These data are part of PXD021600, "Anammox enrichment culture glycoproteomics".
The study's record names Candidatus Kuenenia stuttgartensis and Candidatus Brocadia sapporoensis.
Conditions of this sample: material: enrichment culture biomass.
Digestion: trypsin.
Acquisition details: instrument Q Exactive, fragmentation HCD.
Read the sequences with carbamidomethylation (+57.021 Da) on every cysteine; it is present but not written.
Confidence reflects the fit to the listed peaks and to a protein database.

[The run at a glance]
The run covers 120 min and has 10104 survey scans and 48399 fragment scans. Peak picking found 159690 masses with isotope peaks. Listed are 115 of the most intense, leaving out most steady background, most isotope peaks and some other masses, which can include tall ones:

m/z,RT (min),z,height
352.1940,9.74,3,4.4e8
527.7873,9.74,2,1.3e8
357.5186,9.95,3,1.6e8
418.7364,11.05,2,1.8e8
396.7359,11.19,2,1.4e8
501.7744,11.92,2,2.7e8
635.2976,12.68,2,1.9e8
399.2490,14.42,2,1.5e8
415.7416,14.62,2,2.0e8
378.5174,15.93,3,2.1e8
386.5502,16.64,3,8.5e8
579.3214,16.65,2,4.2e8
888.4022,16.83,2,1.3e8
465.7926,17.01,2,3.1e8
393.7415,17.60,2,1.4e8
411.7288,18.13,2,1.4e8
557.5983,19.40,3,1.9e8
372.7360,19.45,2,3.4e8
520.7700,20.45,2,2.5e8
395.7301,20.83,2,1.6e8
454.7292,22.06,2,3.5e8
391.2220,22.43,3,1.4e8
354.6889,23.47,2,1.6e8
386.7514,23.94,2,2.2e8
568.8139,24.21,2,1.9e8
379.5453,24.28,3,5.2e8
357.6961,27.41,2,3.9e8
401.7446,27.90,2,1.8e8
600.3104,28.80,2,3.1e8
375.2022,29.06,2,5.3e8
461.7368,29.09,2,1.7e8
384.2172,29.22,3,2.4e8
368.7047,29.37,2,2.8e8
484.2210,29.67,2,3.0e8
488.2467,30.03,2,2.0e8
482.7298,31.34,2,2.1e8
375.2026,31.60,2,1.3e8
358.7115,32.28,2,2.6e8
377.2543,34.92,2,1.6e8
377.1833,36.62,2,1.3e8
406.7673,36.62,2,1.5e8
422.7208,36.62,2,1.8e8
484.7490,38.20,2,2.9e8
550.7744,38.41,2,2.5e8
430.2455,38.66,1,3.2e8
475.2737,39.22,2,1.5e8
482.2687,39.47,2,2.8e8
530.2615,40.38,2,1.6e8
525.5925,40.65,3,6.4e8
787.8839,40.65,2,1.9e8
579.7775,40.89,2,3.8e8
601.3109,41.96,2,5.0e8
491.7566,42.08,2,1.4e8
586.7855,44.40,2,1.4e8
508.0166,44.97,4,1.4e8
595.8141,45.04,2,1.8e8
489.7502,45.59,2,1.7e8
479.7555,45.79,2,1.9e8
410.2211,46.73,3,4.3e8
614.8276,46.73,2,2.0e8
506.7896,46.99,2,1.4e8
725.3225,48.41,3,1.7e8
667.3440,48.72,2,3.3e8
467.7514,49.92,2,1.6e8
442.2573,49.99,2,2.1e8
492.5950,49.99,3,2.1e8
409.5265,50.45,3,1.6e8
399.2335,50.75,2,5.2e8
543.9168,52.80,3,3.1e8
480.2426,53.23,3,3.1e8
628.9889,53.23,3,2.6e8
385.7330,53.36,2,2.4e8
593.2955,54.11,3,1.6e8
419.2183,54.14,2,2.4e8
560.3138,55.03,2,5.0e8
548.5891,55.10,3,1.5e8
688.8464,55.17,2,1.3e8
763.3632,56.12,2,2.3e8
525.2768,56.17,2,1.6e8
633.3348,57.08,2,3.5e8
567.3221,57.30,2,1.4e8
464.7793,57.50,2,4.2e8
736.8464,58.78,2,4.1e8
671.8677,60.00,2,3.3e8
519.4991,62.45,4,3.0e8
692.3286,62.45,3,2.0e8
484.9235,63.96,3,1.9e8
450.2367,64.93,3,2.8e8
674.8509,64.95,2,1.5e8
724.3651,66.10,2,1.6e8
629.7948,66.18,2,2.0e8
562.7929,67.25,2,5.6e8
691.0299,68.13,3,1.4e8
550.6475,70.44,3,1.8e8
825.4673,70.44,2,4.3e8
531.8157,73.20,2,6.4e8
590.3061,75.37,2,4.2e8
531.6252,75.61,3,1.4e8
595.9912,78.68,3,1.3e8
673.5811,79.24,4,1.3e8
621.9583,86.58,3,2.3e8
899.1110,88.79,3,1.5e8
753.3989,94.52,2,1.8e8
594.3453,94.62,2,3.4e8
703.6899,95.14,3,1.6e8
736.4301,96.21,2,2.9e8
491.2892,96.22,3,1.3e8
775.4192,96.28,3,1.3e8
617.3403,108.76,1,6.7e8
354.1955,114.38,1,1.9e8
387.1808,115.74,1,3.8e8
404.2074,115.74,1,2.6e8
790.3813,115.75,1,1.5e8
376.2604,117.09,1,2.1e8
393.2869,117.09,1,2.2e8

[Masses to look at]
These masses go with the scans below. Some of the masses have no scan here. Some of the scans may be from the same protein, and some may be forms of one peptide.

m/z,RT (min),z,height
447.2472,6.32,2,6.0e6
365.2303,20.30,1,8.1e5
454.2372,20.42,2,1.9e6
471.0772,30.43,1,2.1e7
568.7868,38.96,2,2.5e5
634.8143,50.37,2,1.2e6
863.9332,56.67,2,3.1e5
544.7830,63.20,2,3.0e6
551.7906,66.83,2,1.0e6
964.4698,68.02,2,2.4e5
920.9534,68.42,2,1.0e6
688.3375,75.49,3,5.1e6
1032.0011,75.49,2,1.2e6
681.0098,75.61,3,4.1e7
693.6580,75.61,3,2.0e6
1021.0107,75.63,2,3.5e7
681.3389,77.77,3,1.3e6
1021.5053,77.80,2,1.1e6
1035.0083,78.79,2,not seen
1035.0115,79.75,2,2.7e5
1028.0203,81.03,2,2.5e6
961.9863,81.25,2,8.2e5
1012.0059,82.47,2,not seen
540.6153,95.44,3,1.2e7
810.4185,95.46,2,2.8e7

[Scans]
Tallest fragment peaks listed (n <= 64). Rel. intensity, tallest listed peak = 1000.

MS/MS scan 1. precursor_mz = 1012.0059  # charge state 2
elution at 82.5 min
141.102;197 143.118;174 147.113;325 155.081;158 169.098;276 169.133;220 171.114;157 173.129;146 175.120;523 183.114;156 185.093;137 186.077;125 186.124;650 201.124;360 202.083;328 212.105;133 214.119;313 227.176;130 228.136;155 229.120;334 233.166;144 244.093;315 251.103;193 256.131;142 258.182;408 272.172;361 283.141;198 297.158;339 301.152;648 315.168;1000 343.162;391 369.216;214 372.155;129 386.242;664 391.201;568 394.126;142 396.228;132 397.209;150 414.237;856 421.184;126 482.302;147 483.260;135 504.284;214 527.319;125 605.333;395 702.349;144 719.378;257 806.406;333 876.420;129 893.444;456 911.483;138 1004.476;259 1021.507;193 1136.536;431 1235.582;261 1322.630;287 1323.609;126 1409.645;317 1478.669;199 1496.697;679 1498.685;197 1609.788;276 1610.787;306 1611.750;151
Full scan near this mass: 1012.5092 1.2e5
Likeliest peptide: LSNVLSSSVDQSSNTID(-h2o)FK
Probability: 0.90
Other possibilities: none found
Protein: S-layer protein (KSMBR1_1301, A0A2C9CDZ7, Kuenenia stuttgartiensis)
Matched peaks: 147.113 y1 | 391.201 y3 | 504.284 y4 | 605.333 y5 | 719.378 y6 | 806.406 y7 | 893.444 y8 | 1021.507 y9 | 1136.536 y10 | 1235.582 y11 | 1322.630 y12 | 1409.645 y13 | 1496.697 y14 | 1609.788 y15 | 201.124 b2 | 315.168 b3 | 414.237 b4 | 527.319 b5 | 702.349 y6-NH3 | 876.420 y8-NH3 | 1004.476 y9-NH3 | 1478.669 y14-H2O | 183.114 b2-H2O | 297.158 b3-H2O | 396.228 b4-H2O | 397.209 b4-NH3 | 173.129 a2 | 386.242 a4 | 186.124 internal NV-CO | 202.083 internal SN | 214.119 internal NV | 244.093 internal DQ | 283.141 internal SNV-H2O | 301.152 internal SNV | 343.162 internal VDQ | 1610.787 y15+i

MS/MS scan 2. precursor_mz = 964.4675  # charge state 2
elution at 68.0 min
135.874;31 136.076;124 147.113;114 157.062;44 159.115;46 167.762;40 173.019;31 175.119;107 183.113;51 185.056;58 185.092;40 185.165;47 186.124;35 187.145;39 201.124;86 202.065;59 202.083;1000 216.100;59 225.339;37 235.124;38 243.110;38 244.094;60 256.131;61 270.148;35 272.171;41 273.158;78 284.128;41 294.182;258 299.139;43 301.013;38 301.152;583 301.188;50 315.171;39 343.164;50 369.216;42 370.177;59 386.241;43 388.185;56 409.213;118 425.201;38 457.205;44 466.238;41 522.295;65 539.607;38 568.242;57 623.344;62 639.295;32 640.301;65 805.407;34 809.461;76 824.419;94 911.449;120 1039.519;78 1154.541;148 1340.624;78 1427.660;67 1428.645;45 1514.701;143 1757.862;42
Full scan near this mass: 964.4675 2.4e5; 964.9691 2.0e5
Against scan 1, the neutral mass is about 95.08 Da lighter. The peaks in common include that scan's y1. Moved by the same mass: that scan's y4 to 409.213 (y3 here), y15 to 1514.701 (y14 here).
Likeliest peptide: SNVLSSSVDQSSNTIDFK
Probability: 0.99
Other possibilities: none found
Protein: S-layer protein (KSMBR1_1301, A0A2C9CDZ7, Kuenenia stuttgartiensis)
Matched peaks: 147.113 y1 | 294.182 y2 | 409.213 y3 | 522.295 y4 | 623.344 y5 | 824.419 y7 | 911.449 y8 | 1039.519 y9 | 1154.541 y10 | 1340.624 y12 | 1427.660 y13 | 1514.701 y14 | 202.083 b2 | 301.152 b3 | 185.056 b2-NH3 | 284.128 b3-NH3 | 273.158 a3 | 183.113 internal LS-H2O | 201.124 internal LS | 216.100 internal QS | 244.094 internal DQ | 343.164 internal VDQ

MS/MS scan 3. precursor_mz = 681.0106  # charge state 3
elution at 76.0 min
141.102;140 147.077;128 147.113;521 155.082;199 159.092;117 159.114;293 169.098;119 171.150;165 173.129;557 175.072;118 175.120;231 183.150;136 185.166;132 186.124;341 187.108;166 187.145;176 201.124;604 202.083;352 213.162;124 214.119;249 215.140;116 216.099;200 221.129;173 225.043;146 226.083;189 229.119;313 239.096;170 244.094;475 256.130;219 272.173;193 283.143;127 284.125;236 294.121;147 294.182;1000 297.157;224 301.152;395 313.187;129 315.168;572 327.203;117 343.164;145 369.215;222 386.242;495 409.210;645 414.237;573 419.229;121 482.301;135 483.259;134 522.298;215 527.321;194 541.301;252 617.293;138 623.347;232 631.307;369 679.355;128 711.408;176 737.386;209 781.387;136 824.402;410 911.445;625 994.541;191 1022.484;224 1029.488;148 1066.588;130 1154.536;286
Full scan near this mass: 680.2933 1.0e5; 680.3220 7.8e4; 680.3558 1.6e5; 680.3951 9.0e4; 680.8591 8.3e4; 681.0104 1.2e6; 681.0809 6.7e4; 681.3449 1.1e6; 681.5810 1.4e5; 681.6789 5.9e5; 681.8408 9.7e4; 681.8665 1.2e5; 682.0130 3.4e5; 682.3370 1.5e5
Relative to scan 1, this peptide measures about 18.01 Da heavier. Recurring here: that scan's b2, b3, b4, b5 and y1. Moved by the same mass: that scan's y3 to 409.210, y4 to 522.298, y5 to 623.347, y6 to 737.386, y8 to 911.445.
Likeliest peptide: LSNVLSSSVDQSSNTIDFK
Probability: 0.99
Other possibilities: none found
Protein: S-layer protein (KSMBR1_1301, A0A2C9CDZ7, Kuenenia stuttgartiensis)
Matched peaks: 147.113 y1 | 294.182 y2 | 409.210 y3 | 522.298 y4 | 623.347 y5 | 737.386 y6 | 911.445 y8 | 1154.536 y10 | 201.124 b2 | 315.168 b3 | 414.237 b4 | 527.321 b5 | 1022.484 y9-NH3 | 297.157 b3-H2O | 173.129 a2 | 386.242 a4 | 147.077 internal SS-CO | 159.114 internal SV-CO | 169.098 internal SV-H2O | 175.072 internal SS | 185.166 internal VL-CO | 186.124 internal NV-CO | 187.108 internal SV | 187.145 internal TI-CO | 202.083 internal SN | 213.162 internal VL | 214.119 internal NV | 215.140 internal TI | 216.099 internal QS | 229.119 internal ID | 244.094 internal DQ | 283.143 internal SNV-H2O | 301.152 internal SNV | 327.203 internal NVL | 343.164 internal VDQ

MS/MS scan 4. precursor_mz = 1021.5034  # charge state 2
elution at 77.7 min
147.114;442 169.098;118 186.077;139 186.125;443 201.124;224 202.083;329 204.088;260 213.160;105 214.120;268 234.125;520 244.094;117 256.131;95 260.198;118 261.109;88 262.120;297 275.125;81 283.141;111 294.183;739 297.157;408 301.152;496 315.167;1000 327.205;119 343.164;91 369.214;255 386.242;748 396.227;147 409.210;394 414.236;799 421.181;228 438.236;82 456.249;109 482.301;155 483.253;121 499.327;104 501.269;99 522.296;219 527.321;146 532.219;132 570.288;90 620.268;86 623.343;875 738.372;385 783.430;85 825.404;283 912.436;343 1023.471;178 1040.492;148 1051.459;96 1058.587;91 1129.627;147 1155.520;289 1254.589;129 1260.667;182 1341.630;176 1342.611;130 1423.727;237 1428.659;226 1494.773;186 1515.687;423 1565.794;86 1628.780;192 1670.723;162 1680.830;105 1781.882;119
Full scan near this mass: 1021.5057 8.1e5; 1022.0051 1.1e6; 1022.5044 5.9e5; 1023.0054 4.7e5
Relative to scan 3, the neutral mass is about 0.98 Da heavier. Recurring here: that scan's b3, b4, b5, y1, y2, y3, y4 and y5. Shifted by that mass: that scan's y6 to 738.372, y8 to 912.436, y10 to 1155.520.
Likeliest peptide: LSNVLSSSVDQSSN(deam)TIDFK
Probability: 0.99
Other possibilities: none found
Protein: S-layer protein (KSMBR1_1301, A0A2C9CDZ7, Kuenenia stuttgartiensis)
Matched peaks: 147.114 y1 | 294.183 y2 | 409.210 y3 | 522.296 y4 | 623.343 y5 | 738.372 y6 | 825.404 y7 | 912.436 y8 | 1040.492 y9 | 1155.520 y10 | 1254.589 y11 | 1341.630 y12 | 1428.659 y13 | 1515.687 y14 | 1628.780 y15 | 201.124 b2 | 315.167 b3 | 414.236 b4 | 527.321 b5 | 1023.471 y9-NH3 | 297.157 b3-H2O | 396.227 b4-H2O | 386.242 a4 | 499.327 a5 | 186.125 internal NV-CO | 202.083 internal SN | 213.160 internal VL | 214.120 internal NV | 244.094 internal DQ | 283.141 internal SNV-H2O | 301.152 internal SNV | 327.205 internal NVL | 343.164 internal VDQ

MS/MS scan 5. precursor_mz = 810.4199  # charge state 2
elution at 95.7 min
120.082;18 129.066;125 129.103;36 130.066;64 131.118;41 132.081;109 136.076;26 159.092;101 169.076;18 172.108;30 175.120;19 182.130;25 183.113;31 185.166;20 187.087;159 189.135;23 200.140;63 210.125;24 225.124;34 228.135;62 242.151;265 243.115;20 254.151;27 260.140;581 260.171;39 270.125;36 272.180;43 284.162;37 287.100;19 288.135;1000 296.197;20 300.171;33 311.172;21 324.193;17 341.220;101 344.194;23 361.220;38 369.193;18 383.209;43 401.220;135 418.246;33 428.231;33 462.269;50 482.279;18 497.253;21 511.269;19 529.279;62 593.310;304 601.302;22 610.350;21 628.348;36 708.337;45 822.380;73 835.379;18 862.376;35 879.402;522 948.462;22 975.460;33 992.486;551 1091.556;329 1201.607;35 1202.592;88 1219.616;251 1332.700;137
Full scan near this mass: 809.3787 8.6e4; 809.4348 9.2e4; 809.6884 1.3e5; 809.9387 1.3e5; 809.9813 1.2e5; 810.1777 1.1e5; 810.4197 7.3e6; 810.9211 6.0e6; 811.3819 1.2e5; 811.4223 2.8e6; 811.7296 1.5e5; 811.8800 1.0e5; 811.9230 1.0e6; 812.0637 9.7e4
Likeliest peptide: TWIQVIGNDMTTAR(me)
Probability: 0.90
Other possibilities: none found
Protein: S-layer protein (KSMBR1_1301, A0A2C9CDZ7, Kuenenia stuttgartiensis)
Matched peaks: 189.135 y1 | 260.171 y2 | 361.220 y3 | 462.269 y4 | 593.310 y5 | 708.337 y6 | 822.380 y7 | 879.402 y8 | 992.486 y9 | 1091.556 y10 | 1219.616 y11 | 1332.700 y12 | 288.135 b2 | 401.220 b3 | 529.279 b4 | 628.348 b5 | 172.108 y1-NH3 | 344.194 y3-NH3 | 862.376 y8-NH3 | 975.460 y9-NH3 | 1201.607 y11-H2O | 1202.592 y11-NH3 | 601.302 y11-H2O²⁺ | 270.125 b2-H2O | 383.209 b3-H2O | 511.269 b4-H2O | 260.140 a2 | 200.140 internal QV-CO | 228.135 internal QV | 242.151 internal IQ | 287.100 internal GND | 300.171 internal WI | 341.220 internal IQV | 428.231 internal WIQ | 159.092 immonium W

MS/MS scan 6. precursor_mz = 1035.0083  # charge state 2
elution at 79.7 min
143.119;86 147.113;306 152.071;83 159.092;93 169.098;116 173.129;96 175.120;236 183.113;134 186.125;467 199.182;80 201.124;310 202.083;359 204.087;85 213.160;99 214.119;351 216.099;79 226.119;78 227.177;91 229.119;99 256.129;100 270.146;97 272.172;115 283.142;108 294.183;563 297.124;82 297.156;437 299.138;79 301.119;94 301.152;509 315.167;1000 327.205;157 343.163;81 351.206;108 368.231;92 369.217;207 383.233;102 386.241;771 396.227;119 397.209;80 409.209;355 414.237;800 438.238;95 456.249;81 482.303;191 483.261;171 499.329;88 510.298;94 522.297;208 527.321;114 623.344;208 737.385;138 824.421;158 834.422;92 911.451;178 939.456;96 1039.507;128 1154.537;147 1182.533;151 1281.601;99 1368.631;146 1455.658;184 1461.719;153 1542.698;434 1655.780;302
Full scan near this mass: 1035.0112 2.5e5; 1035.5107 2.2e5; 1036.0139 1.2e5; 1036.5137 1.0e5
Likeliest peptide: not identified

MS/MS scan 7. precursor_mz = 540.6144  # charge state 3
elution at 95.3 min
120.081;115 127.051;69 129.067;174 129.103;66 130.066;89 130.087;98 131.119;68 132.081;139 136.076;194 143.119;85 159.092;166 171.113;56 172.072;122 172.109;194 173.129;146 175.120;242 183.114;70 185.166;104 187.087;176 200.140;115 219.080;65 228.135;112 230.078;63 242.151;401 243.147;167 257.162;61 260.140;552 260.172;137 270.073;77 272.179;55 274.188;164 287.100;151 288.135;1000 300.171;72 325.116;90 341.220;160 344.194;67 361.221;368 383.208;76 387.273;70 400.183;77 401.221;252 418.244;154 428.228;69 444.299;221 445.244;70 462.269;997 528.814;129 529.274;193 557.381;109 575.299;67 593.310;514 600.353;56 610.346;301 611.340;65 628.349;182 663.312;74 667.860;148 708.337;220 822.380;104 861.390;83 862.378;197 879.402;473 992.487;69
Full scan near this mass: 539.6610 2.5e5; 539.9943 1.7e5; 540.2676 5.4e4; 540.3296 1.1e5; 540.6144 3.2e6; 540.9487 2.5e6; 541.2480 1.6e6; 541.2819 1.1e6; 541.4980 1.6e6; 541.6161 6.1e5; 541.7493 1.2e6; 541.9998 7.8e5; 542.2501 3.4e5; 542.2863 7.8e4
Same neutral mass as scan 5, at another charge and at about the same time. Shared peaks include that scan's y2, y3, y4, y5, y6, y7, y8 and y9.
Likeliest peptide: TWIQVIGNDMTTAR(me)
Probability: 0.75
Other possibilities: none found
Protein: S-layer protein (KSMBR1_1301, A0A2C9CDZ7, Kuenenia stuttgartiensis), if the peptide is right
Matched peaks: 260.172 y2 | 361.221 y3 | 462.269 y4 | 593.310 y5 | 708.337 y6 | 822.380 y7 | 879.402 y8 | 992.487 y9 | 288.135 b2 | 401.221 b3 | 529.274 b4 | 628.349 b5 | 172.109 y1-NH3 | 243.147 y2-NH3 | 344.194 y3-NH3 | 445.244 y4-NH3 | 575.299 y5-H2O | 861.390 y8-H2O | 862.378 y8-NH3 | 383.208 b3-H2O | 260.140 a2 | 600.353 a5 | 143.119 internal IG-CO | 171.113 internal IG | 172.072 internal GN | 200.140 internal QV-CO | 228.135 internal QV | 230.078 internal ND | 242.151 internal IQ | 272.179 internal WI-CO | 287.100 internal GND | 300.171 internal WI | 341.220 internal IQV | 400.183 internal IGND | 428.228 internal WIQ | 159.092 immonium W

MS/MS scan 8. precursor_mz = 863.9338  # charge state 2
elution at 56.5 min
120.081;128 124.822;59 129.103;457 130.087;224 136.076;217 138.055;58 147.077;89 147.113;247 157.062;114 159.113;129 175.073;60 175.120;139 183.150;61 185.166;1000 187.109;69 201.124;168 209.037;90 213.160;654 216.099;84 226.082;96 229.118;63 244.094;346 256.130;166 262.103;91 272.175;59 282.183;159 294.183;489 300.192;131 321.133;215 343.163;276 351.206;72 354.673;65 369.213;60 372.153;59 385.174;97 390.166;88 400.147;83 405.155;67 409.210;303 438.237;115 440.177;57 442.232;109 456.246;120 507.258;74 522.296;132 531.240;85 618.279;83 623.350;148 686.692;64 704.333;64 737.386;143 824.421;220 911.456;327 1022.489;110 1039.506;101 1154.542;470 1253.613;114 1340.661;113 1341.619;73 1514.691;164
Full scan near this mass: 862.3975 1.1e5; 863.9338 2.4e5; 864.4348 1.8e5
Against scan 2, the neutral mass is about 201.07 Da lighter. Recurring here: scan 2's y3, y4, y5, y7, y8, y9, y10 and y14.
Likeliest peptide: VLSSSVDQSSNTIDFK
Probability: 0.99
Other possibilities: none found
Protein: S-layer protein (KSMBR1_1301, A0A2C9CDZ7, Kuenenia stuttgartiensis)
Matched peaks: 147.113 y1 | 294.183 y2 | 409.210 y3 | 522.296 y4 | 623.350 y5 | 737.386 y6 | 824.421 y7 | 911.456 y8 | 1039.506 y9 | 1154.542 y10 | 1253.613 y11 | 1514.691 y14 | 213.160 b2 | 300.192 b3 | 129.103 y1-H2O | 130.087 y1-NH3 | 1022.489 y9-NH3 | 282.183 b3-H2O | 369.213 b4-H2O | 456.246 b5-H2O | 185.166 a2 | 147.077 internal SS-CO | 157.062 internal SS-H2O | 159.113 internal SV-CO | 175.073 internal SS | 187.109 internal SV | 201.124 internal LS | 216.099 internal QS | 229.118 internal ID | 244.094 internal DQ | 262.103 internal SSS | 343.163 internal VDQ | 390.166 internal SSNT | 120.081 immonium F

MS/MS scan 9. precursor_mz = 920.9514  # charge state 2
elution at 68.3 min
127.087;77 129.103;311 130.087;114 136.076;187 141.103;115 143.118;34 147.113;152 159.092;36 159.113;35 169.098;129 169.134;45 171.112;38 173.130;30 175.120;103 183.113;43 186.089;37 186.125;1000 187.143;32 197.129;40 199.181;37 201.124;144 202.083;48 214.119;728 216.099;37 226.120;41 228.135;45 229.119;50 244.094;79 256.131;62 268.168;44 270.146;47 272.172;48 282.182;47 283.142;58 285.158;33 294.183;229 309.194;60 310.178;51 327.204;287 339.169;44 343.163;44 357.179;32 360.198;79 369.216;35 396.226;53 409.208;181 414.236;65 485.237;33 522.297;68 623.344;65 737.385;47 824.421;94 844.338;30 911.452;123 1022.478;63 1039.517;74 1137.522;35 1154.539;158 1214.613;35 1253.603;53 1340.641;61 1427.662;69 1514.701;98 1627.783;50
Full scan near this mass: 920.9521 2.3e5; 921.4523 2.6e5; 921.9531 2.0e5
Relative to scan 2, the neutral mass is about 87.03 Da lighter. The peaks in common include that scan's y5, y7, y8, y9, y10, y12, y13 and y14. Shifted by that mass: that scan's b3 to 214.119 (b2 here).
Likeliest peptide: NVLSSSVDQSSNTIDFK
Probability: 0.99
Other possibilities: none found
Protein: S-layer protein (KSMBR1_1301, A0A2C9CDZ7, Kuenenia stuttgartiensis)
Matched peaks: 147.113 y1 | 294.183 y2 | 409.208 y3 | 522.297 y4 | 623.344 y5 | 737.385 y6 | 824.421 y7 | 911.452 y8 | 1039.517 y9 | 1154.539 y10 | 1253.603 y11 | 1340.641 y12 | 1427.662 y13 | 1514.701 y14 | 1627.783 y15 | 214.119 b2 | 327.204 b3 | 414.236 b4 | 129.103 y1-H2O | 130.087 y1-NH3 | 1022.478 y9-NH3 | 1137.522 y10-NH3 | 309.194 b3-H2O | 310.178 b3-NH3 | 396.226 b4-H2O | 186.125 a2 | 173.130 internal LS-CO | 183.113 internal LS-H2O | 201.124 internal LS | 202.083 internal SN | 216.099 internal QS | 229.119 internal ID | 244.094 internal DQ | 343.163 internal VDQ

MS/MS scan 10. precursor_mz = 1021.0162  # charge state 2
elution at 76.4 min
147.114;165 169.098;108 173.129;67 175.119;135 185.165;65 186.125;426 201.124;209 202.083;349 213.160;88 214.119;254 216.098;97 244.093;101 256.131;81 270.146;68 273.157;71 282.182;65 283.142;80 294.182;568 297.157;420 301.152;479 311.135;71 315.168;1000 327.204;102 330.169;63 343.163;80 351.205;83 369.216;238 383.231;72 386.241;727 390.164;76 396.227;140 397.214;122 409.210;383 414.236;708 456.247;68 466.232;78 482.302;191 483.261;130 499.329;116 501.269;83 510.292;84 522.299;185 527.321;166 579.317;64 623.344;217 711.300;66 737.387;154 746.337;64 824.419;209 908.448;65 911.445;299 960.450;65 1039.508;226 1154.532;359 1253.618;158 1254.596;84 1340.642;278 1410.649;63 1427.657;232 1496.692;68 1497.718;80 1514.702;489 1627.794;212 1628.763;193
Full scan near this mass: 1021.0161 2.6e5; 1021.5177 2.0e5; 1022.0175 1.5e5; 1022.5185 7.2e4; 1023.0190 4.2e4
The same neutral mass as scan 3, at another charge and at about the same time. Recurring here: that scan's y1, y2, y3, y4, y5, y6, y8 and y10.
Likeliest peptide: LSNVLSSSVDQSSNTIDFK
Probability: 0.99
Other possibilities: none found
Protein: S-layer protein (KSMBR1_1301, A0A2C9CDZ7, Kuenenia stuttgartiensis)
Matched peaks: 147.114 y1 | 294.182 y2 | 409.210 y3 | 522.299 y4 | 623.344 y5 | 737.387 y6 | 824.419 y7 | 911.445 y8 | 1039.508 y9 | 1154.532 y10 | 1253.618 y11 | 1340.642 y12 | 1427.657 y13 | 1514.702 y14 | 1627.794 y15 | 201.124 b2 | 315.168 b3 | 414.236 b4 | 527.321 b5 | 1410.649 y13-NH3 | 1496.692 y14-H2O | 297.157 b3-H2O | 396.227 b4-H2O | 397.214 b4-NH3 | 510.292 b5-NH3 | 173.129 a2 | 386.241 a4 | 499.329 a5 | 185.165 internal VL-CO | 186.125 internal NV-CO | 202.083 internal SN | 213.160 internal VL | 214.119 internal NV | 216.098 internal QS | 244.093 internal DQ | 283.142 internal SNV-H2O | 301.152 internal SNV | 327.204 internal NVL | 330.169 internal TID | 343.163 internal VDQ | 390.164 internal SSNT

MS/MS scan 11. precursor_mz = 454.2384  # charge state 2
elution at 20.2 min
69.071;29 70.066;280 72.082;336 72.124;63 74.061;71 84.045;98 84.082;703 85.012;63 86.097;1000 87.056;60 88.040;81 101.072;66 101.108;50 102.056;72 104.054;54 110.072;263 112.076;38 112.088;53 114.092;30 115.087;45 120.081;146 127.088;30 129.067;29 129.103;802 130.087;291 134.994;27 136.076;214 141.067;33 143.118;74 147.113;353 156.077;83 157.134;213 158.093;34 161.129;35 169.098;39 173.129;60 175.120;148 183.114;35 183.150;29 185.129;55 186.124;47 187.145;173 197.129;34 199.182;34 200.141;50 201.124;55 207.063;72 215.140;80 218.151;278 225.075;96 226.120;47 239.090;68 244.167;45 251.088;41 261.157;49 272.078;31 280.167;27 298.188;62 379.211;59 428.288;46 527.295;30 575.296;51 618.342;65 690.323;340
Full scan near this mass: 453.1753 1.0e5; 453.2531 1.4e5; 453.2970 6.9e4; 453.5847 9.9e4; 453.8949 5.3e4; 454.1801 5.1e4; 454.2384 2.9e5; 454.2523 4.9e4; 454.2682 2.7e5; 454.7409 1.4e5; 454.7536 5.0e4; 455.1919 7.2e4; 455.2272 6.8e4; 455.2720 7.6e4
Likeliest peptide: (fo)-IRYNDAK
Probability: 0.80
Other possibilities: none found
Protein: S-layer protein (KSMBR1_1301, A0A2C9CDZ7, Kuenenia stuttgartiensis), if the peptide is right
Matched peaks: 147.113 y1 | 218.151 y2 | 298.188 b2 | 575.296 b4 | 690.323 b5 | 129.103 y1-H2O | 130.087 y1-NH3 | 200.141 y2-H2O | 201.124 y2-NH3 | 114.092 a1 | 84.082 immonium K-NH3 | 86.097 immonium L/I | 87.056 immonium N | 88.040 immonium D | 101.108 immonium K | 112.088 immonium R-NH3 | 136.076 immonium Y

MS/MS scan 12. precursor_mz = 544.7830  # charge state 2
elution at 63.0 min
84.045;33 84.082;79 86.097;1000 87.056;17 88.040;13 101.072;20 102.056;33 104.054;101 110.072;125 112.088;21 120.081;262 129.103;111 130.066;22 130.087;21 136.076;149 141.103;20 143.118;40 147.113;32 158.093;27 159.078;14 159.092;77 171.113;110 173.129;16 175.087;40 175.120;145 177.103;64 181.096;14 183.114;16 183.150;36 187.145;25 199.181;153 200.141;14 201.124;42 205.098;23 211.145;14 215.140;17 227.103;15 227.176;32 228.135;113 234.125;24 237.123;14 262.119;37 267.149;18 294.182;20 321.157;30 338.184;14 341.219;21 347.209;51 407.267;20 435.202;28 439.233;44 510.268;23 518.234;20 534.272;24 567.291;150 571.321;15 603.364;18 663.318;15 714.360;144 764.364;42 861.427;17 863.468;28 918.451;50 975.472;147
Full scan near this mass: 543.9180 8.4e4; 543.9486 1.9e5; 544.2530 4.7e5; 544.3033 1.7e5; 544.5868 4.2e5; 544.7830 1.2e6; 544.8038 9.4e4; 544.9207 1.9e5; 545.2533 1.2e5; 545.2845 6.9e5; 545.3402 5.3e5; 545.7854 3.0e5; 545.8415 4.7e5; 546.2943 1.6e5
Likeliest peptide: IGGFFGATYR
Probability: 0.99
Other possibilities: none found
Protein: S-layer protein (KSMBR1_1301, A0A2C9CDZ7, Kuenenia stuttgartiensis)
Matched peaks: 175.120 y1 | 338.184 y2 | 439.233 y3 | 510.268 y4 | 567.291 y5 | 714.360 y6 | 861.427 y7 | 918.451 y8 | 975.472 y9 | 171.113 b2 | 228.135 b3 | 158.093 y1-NH3 | 321.157 y2-NH3 | 143.118 a2 | 200.141 a3 | 177.103 internal GF-CO | 205.098 internal GF | 262.119 internal GGF | 86.097 immonium L/I | 112.088 immonium R-NH3 | 120.081 immonium F | 136.076 immonium Y
Likely interfering peptide: M(ox)PEAHWVTEVMER, charge 3, m/z 544.25; its peaks: 435.202 y3 | 534.272 y4 | 663.318 y5 | 764.364 y6

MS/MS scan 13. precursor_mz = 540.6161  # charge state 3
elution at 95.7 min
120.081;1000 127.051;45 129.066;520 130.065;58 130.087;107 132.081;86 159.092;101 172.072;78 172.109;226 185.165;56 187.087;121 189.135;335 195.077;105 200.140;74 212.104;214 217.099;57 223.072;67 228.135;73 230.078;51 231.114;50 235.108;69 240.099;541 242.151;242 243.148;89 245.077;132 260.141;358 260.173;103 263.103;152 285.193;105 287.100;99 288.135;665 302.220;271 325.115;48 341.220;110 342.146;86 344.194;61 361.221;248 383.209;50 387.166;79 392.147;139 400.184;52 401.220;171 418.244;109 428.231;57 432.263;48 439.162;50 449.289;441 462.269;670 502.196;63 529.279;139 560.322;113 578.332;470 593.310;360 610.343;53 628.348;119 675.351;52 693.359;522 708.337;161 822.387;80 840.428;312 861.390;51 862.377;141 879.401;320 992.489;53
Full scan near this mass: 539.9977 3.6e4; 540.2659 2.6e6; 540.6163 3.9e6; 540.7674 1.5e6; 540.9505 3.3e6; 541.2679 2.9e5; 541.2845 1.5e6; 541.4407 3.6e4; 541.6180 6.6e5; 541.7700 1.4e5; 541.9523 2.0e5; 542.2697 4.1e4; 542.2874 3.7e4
The same neutral mass as scan 5, at another charge and at about the same time. Shared peaks include that scan's y2, y3, y4, y5, y6, y7, y8 and y9.
Likeliest peptide: TWIQVIGNDMTTAR(me)
Probability: 0.90
Other possibilities: none found
Protein: S-layer protein (KSMBR1_1301, A0A2C9CDZ7, Kuenenia stuttgartiensis)
Matched peaks: 189.135 y1 | 260.173 y2 | 361.221 y3 | 462.269 y4 | 593.310 y5 | 708.337 y6 | 822.387 y7 | 879.401 y8 | 992.489 y9 | 288.135 b2 | 401.220 b3 | 529.279 b4 | 628.348 b5 | 172.109 y1-NH3 | 243.148 y2-NH3 | 344.194 y3-NH3 | 861.390 y8-H2O | 862.377 y8-NH3 | 383.209 b3-H2O | 610.343 b5-H2O | 260.141 a2 | 287.100 internal GND | 341.220 internal IQV | 400.184 internal IGND | 428.231 internal WIQ | 159.092 immonium W

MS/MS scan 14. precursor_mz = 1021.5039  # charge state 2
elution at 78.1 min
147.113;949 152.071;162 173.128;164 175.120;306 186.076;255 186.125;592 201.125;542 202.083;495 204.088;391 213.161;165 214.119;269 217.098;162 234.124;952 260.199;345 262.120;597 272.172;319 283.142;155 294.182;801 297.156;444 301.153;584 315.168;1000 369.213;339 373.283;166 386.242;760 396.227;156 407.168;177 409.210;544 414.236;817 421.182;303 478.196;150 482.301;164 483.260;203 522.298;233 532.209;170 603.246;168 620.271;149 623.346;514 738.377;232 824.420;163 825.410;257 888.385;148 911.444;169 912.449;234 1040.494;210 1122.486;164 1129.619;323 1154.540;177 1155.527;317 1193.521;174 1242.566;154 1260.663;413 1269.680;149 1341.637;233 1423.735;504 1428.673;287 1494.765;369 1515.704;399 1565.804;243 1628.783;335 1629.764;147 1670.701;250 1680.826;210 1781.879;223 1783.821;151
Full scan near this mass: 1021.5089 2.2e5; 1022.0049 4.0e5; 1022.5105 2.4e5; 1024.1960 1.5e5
The same precursor as scan 4 and at about the same time. The peaks in common include that scan's y7, y8, y9, y10, y12, y13, y14 and y15.
Likeliest peptide: LSNVLSSSVDQSSN(deam)TIDFK
Probability: 0.98
Other possibilities: none found
Protein: S-layer protein (KSMBR1_1301, A0A2C9CDZ7, Kuenenia stuttgartiensis)
Matched peaks: 147.113 y1 | 294.182 y2 | 409.210 y3 | 522.298 y4 | 623.346 y5 | 738.377 y6 | 825.410 y7 | 912.449 y8 | 1040.494 y9 | 1155.527 y10 | 1341.637 y12 | 1428.673 y13 | 1515.704 y14 | 1628.783 y15 | 201.125 b2 | 315.168 b3 | 414.236 b4 | 297.156 b3-H2O | 396.227 b4-H2O | 173.128 a2 | 386.242 a4 | 186.125 internal NV-CO | 202.083 internal SN | 213.161 internal VL | 214.119 internal NV | 283.142 internal SNV-H2O | 301.153 internal SNV

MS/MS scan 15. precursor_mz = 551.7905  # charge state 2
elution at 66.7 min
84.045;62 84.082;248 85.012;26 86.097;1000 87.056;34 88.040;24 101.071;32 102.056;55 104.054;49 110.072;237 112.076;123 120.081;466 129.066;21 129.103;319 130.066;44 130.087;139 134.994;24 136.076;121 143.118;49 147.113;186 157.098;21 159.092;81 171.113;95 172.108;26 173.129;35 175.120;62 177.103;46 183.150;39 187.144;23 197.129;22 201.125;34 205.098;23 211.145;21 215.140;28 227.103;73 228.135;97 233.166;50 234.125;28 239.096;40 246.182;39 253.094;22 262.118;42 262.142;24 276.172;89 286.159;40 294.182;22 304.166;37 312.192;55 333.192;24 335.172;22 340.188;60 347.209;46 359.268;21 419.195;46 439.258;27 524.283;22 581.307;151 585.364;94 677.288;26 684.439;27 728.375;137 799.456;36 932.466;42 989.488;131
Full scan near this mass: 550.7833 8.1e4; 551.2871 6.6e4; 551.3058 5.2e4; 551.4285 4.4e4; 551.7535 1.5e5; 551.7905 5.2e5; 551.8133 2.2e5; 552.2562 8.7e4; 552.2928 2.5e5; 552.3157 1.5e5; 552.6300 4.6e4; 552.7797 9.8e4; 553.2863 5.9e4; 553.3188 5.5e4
Against scan 12, the neutral mass is about 14.01 Da heavier. The peaks in common include scan 12's b2 and b3. Moved by the same mass: that scan's y4 to 524.283, y5 to 581.307, y6 to 728.375, y8 to 932.466, y9 to 989.488.
Likeliest peptide: IGGFFGATYR(me)
Probability: 0.75
Other possibilities: none found
Protein: S-layer protein (KSMBR1_1301, A0A2C9CDZ7, Kuenenia stuttgartiensis), if the peptide is right
Matched peaks: 524.283 y4 | 581.307 y5 | 728.375 y6 | 932.466 y8 | 989.488 y9 | 171.113 b2 | 228.135 b3 | 172.108 y1-NH3 | 335.172 y2-NH3 | 143.118 a2 | 101.071 internal GA-CO | 129.066 internal GA | 177.103 internal GF-CO | 205.098 internal GF | 262.118 internal GGF | 86.097 immonium L/I | 120.081 immonium F | 136.076 immonium Y

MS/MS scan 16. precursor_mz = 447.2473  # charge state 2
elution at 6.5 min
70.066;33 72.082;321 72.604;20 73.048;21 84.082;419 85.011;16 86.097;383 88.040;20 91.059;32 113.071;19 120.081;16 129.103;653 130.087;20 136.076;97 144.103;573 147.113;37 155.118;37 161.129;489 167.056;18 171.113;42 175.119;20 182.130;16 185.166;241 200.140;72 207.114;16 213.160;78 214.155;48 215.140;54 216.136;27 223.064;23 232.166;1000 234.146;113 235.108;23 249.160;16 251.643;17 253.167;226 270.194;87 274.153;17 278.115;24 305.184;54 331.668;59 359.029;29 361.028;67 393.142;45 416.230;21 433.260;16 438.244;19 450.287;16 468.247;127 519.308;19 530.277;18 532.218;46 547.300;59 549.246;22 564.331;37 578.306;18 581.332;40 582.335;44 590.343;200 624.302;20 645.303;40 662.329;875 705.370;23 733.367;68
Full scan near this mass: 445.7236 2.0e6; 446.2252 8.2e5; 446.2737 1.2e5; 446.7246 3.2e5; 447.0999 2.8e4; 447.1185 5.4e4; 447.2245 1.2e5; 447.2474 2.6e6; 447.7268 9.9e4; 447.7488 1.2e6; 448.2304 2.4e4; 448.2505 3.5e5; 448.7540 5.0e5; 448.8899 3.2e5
Likeliest peptide: no confident match

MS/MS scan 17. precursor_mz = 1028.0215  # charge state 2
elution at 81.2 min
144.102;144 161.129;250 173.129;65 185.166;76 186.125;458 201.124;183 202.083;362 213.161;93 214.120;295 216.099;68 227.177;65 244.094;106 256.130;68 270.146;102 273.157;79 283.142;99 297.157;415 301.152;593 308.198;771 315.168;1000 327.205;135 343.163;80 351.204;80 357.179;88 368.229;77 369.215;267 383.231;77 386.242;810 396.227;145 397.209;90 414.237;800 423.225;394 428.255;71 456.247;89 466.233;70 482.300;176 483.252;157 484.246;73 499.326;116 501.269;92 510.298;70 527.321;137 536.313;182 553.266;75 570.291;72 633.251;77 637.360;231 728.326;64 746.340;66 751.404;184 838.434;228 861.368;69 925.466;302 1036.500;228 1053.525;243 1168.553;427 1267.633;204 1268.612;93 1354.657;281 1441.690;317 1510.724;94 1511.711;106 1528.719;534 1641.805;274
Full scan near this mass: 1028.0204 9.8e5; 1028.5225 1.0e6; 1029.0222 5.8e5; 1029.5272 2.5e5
Likeliest peptide: no confident match

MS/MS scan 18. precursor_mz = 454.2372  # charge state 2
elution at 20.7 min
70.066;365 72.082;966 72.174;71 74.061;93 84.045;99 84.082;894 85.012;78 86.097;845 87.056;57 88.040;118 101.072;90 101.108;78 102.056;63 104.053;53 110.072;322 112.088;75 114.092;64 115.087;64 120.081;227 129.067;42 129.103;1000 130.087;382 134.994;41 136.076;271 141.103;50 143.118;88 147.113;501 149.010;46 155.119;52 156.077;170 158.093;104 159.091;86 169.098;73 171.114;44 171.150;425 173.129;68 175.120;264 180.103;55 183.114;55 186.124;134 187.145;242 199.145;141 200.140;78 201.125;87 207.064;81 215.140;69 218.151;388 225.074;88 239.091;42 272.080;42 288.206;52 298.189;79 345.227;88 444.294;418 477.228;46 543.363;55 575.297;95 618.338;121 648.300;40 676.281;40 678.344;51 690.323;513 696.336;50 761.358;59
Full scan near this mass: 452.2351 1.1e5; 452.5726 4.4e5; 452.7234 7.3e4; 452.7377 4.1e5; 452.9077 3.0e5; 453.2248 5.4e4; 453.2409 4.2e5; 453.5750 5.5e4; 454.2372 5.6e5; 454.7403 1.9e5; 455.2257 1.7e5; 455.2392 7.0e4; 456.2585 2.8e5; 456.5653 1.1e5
Likeliest peptide: (fo)-IRYNDAK
Probability: 0.80
Other possibilities: none found
Protein: S-layer protein (KSMBR1_1301, A0A2C9CDZ7, Kuenenia stuttgartiensis), if the peptide is right
Matched peaks: 147.113 y1 | 218.151 y2 | 298.189 b2 | 575.297 b4 | 690.323 b5 | 761.358 b6 | 129.103 y1-H2O | 130.087 y1-NH3 | 200.140 y2-H2O | 201.125 y2-NH3 | 114.092 a1 | 84.082 immonium K-NH3 | 86.097 immonium L/I | 87.056 immonium N | 88.040 immonium D | 101.108 immonium K | 112.088 immonium R-NH3 | 136.076 immonium Y

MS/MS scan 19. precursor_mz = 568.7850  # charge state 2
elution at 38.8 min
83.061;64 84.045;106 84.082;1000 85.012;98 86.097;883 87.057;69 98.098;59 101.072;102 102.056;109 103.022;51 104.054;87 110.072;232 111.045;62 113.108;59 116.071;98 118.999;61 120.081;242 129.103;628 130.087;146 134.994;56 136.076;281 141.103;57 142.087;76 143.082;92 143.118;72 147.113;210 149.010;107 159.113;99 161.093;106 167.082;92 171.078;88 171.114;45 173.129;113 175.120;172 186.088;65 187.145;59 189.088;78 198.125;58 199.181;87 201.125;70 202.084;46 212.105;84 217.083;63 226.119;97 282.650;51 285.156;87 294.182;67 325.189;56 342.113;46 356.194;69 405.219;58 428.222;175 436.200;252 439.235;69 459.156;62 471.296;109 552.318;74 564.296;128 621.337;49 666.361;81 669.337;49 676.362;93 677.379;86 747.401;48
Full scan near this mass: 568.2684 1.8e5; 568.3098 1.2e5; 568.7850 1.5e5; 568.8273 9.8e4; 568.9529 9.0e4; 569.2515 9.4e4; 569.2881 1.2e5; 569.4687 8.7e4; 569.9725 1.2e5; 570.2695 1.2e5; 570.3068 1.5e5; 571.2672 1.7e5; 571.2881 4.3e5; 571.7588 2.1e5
Likeliest peptide: STSNAPDGLFK
Probability: 0.80
Other possibilities: none found
Protein: S-layer protein (KSMBR1_1301, A0A2C9CDZ7, Kuenenia stuttgartiensis), if the peptide is right
Matched peaks: 147.113 y1 | 294.182 y2 | 676.362 y6 | 747.401 y7 | 189.088 b2 | 129.103 y1-H2O | 130.087 y1-NH3 | 171.078 b2-H2O | 161.093 a2 | 84.082 immonium K-NH3 | 86.097 immonium L/I | 87.057 immonium N | 120.081 immonium F

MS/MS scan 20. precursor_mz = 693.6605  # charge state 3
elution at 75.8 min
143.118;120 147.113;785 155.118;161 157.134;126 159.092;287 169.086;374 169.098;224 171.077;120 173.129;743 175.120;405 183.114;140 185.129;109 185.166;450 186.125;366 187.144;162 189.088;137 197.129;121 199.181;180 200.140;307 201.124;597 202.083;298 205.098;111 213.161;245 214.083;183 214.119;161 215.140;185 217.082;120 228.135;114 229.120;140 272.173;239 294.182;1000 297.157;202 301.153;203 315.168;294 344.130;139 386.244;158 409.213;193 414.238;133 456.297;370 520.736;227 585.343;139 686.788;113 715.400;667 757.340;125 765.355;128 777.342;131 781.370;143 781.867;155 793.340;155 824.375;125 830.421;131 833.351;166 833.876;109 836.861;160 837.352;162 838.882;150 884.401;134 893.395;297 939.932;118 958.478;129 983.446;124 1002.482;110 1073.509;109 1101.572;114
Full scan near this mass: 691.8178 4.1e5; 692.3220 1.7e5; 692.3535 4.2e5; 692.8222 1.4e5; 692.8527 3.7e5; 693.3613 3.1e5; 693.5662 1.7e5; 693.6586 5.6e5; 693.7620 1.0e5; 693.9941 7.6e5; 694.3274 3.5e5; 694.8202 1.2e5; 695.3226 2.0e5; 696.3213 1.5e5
Likeliest peptide: LSNVLSSSVDQSSNTIDFK with a calcium ion in place of two protons (+37.947 Da) (unlocalised)
Probability: 0.40
Other possibilities: none found
Protein: S-layer protein (KSMBR1_1301, A0A2C9CDZ7, Kuenenia stuttgartiensis), if the peptide is right
Matched peaks: 147.113 y1 | 294.182 y2 | 409.213 y3 | 939.932 y17²⁺ | 983.446 y18²⁺ | 201.124 b2 | 315.168 b3 | 414.238 b4 | 824.375 y15-H2O²⁺ | 183.114 b2-H2O | 297.157 b3-H2O | 173.129 a2 | 386.244 a4 | 301.153 internal SNV

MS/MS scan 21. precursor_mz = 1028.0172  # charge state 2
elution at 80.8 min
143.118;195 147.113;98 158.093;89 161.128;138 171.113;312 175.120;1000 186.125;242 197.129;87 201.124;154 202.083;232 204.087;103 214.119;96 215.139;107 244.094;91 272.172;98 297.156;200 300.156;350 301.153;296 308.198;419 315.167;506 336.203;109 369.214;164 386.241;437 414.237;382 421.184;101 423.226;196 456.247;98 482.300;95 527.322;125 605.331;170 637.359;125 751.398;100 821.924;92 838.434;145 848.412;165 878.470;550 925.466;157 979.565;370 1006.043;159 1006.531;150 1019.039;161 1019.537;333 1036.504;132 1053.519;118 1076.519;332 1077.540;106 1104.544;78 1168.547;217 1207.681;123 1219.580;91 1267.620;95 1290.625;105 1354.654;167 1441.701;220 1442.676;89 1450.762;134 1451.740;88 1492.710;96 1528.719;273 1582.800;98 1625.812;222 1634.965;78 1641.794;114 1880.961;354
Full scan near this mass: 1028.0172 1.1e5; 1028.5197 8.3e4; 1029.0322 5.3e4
Likeliest peptide: no peptide assigned

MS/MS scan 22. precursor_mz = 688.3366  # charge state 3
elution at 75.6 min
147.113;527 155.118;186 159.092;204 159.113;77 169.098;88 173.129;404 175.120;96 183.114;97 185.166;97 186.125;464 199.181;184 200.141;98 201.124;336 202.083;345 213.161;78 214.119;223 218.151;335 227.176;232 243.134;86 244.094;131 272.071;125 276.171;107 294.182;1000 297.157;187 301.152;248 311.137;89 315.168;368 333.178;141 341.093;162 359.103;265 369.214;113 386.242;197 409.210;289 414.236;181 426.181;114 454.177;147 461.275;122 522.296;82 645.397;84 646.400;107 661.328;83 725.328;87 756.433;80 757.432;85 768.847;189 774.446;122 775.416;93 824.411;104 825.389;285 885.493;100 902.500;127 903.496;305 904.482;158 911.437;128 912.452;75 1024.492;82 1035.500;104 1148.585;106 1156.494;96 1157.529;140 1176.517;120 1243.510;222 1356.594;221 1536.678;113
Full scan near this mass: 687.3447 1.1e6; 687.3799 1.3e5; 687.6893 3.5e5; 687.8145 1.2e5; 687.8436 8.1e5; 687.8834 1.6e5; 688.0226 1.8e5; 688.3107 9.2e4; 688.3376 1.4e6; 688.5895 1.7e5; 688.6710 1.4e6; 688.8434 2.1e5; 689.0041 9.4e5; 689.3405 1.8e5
Compared with scan 10, this peptide measures about 21.97 Da heavier. Shared peaks include that scan's b2, b3, b4, y1, y2, y3, y4 and y7. Moved by the same mass: scan 10's y10 to 1176.517, y14 to 1536.678.
Likeliest peptide: LSNVLSSSVDQSSNTIDFK, carrying a sodium ion in place of a proton (+21.982 Da) at an undetermined site
Probability: 0.90
Other possibilities: none found
Protein: S-layer protein (KSMBR1_1301, A0A2C9CDZ7, Kuenenia stuttgartiensis)
Matched peaks: 147.113 y1 | 294.182 y2 | 409.210 y3 | 522.296 y4 | 824.411 y7 | 1176.517 y10 | 725.328 y13²⁺ | 1536.678 y14 | 768.847 y14²⁺ | 825.389 y15²⁺ | 201.124 b2 | 315.168 b3 | 414.236 b4 | 1024.492 b10 | 276.171 y2-H2O | 183.114 b2-H2O | 297.157 b3-H2O | 173.129 a2 | 386.242 a4 | 301.152 internal SNV

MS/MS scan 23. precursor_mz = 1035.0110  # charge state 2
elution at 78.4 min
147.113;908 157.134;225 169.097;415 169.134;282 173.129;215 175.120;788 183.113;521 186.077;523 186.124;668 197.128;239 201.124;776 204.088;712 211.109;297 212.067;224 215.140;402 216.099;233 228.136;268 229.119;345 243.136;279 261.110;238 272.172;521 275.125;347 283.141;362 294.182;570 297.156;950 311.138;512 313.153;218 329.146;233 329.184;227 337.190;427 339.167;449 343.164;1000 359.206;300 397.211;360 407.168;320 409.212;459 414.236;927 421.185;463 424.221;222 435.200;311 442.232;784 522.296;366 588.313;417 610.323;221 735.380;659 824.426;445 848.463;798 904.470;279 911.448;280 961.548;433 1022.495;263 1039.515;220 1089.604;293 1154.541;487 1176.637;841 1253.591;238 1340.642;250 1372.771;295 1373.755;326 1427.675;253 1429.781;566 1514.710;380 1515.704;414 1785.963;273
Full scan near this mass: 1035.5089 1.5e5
Against scan 10, this peptide measures about 27.99 Da heavier. The peaks in common include scan 10's y7, y8, y9, y10, y11, y12, y13 and y14. Shifted by that mass: that scan's b2 to 229.119, b3 to 343.164, b4 to 442.232.
Likeliest peptide: (fo)-LSNVLSSSVDQSSNTIDFK
Probability: 0.55
Other possibilities: LS(fo)NVLSSSVDQSSNTIDFK [0.30]
Same sequence; the site is what is uncertain.
Protein: S-layer protein (KSMBR1_1301, A0A2C9CDZ7, Kuenenia stuttgartiensis)
Matched peaks, taking the likeliest candidate: 147.113 y1 | 294.182 y2 | 409.212 y3 | 522.296 y4 | 824.426 y7 | 911.448 y8 | 1039.515 y9 | 1154.541 y10 | 1253.591 y11 | 1340.642 y12 | 1427.675 y13 | 1514.710 y14 | 229.119 b2 | 343.164 b3 | 442.232 b4 | 1022.495 y9-NH3 | 211.109 b2-H2O | 424.221 b4-H2O | 201.124 a2 | 414.236 a4 | 329.184 internal NTI | 1515.704 y14+i

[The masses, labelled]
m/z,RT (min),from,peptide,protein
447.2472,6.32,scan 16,unknown,-
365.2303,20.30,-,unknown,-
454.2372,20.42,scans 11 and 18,(fo)-IRYNDAK (uncertain),"S-layer protein (A0A2C9CDZ7), if the peptide is right"
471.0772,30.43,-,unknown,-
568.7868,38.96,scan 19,STSNAPDGLFK (uncertain),"S-layer protein (A0A2C9CDZ7), if the peptide is right"
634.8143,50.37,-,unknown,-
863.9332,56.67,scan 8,VLSSSVDQSSNTIDFK,S-layer protein (A0A2C9CDZ7)
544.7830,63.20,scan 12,IGGFFGATYR,S-layer protein (A0A2C9CDZ7)
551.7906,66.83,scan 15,IGGFFGATYR(me) (uncertain),"S-layer protein (A0A2C9CDZ7), if the peptide is right"
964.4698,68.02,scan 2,SNVLSSSVDQSSNTIDFK,S-layer protein (A0A2C9CDZ7)
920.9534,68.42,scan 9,NVLSSSVDQSSNTIDFK,S-layer protein (A0A2C9CDZ7)
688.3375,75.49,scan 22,"LSNVLSSSVDQSSNTIDFK and a sodium ion in place of a proton (+21.982 Da), position not fixed by the fragments",S-layer protein (A0A2C9CDZ7)
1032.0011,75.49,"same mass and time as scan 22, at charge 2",LSNVLSSSVDQSSNTIDFK with a sodium ion in place of a proton (+21.982 Da); the site is not settled,S-layer protein (A0A2C9CDZ7)
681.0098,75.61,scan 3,LSNVLSSSVDQSSNTIDFK,S-layer protein (A0A2C9CDZ7)
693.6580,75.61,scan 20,LSNVLSSSVDQSSNTIDFK + a calcium ion in place of two protons (+37.947 Da) (site open) (only a guess),"S-layer protein (A0A2C9CDZ7), if the peptide is right"
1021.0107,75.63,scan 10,LSNVLSSSVDQSSNTIDFK,S-layer protein (A0A2C9CDZ7)
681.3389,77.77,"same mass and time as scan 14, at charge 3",LSNVLSSSVDQSSN(deam)TIDFK,S-layer protein (A0A2C9CDZ7)
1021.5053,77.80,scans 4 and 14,LSNVLSSSVDQSSN(deam)TIDFK,S-layer protein (A0A2C9CDZ7)
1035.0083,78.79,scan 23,(fo)-LSNVLSSSVDQSSNTIDFK (site uncertain),S-layer protein (A0A2C9CDZ7)
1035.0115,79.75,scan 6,unknown,-
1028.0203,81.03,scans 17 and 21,unknown,-
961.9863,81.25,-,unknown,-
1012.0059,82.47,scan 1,LSNVLSSSVDQSSNTID(-h2o)FK,S-layer protein (A0A2C9CDZ7)
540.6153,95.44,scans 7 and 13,TWIQVIGNDMTTAR(me),S-layer protein (A0A2C9CDZ7)
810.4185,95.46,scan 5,TWIQVIGNDMTTAR(me),S-layer protein (A0A2C9CDZ7)

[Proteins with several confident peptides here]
- Scans 1, 2, 3, 4, 5, 8, 9, 10, 12, 13, 14, 22 and 23: 6 peptides of S-layer protein (KSMBR1_1301, A0A2C9CDZ7, Kuenenia stuttgartiensis). These scans cover residues 801-814, 827-836 and 955-973 of its 1591 residues. Scans 7, 11, 15, 18, 19 and 20 may belong here too.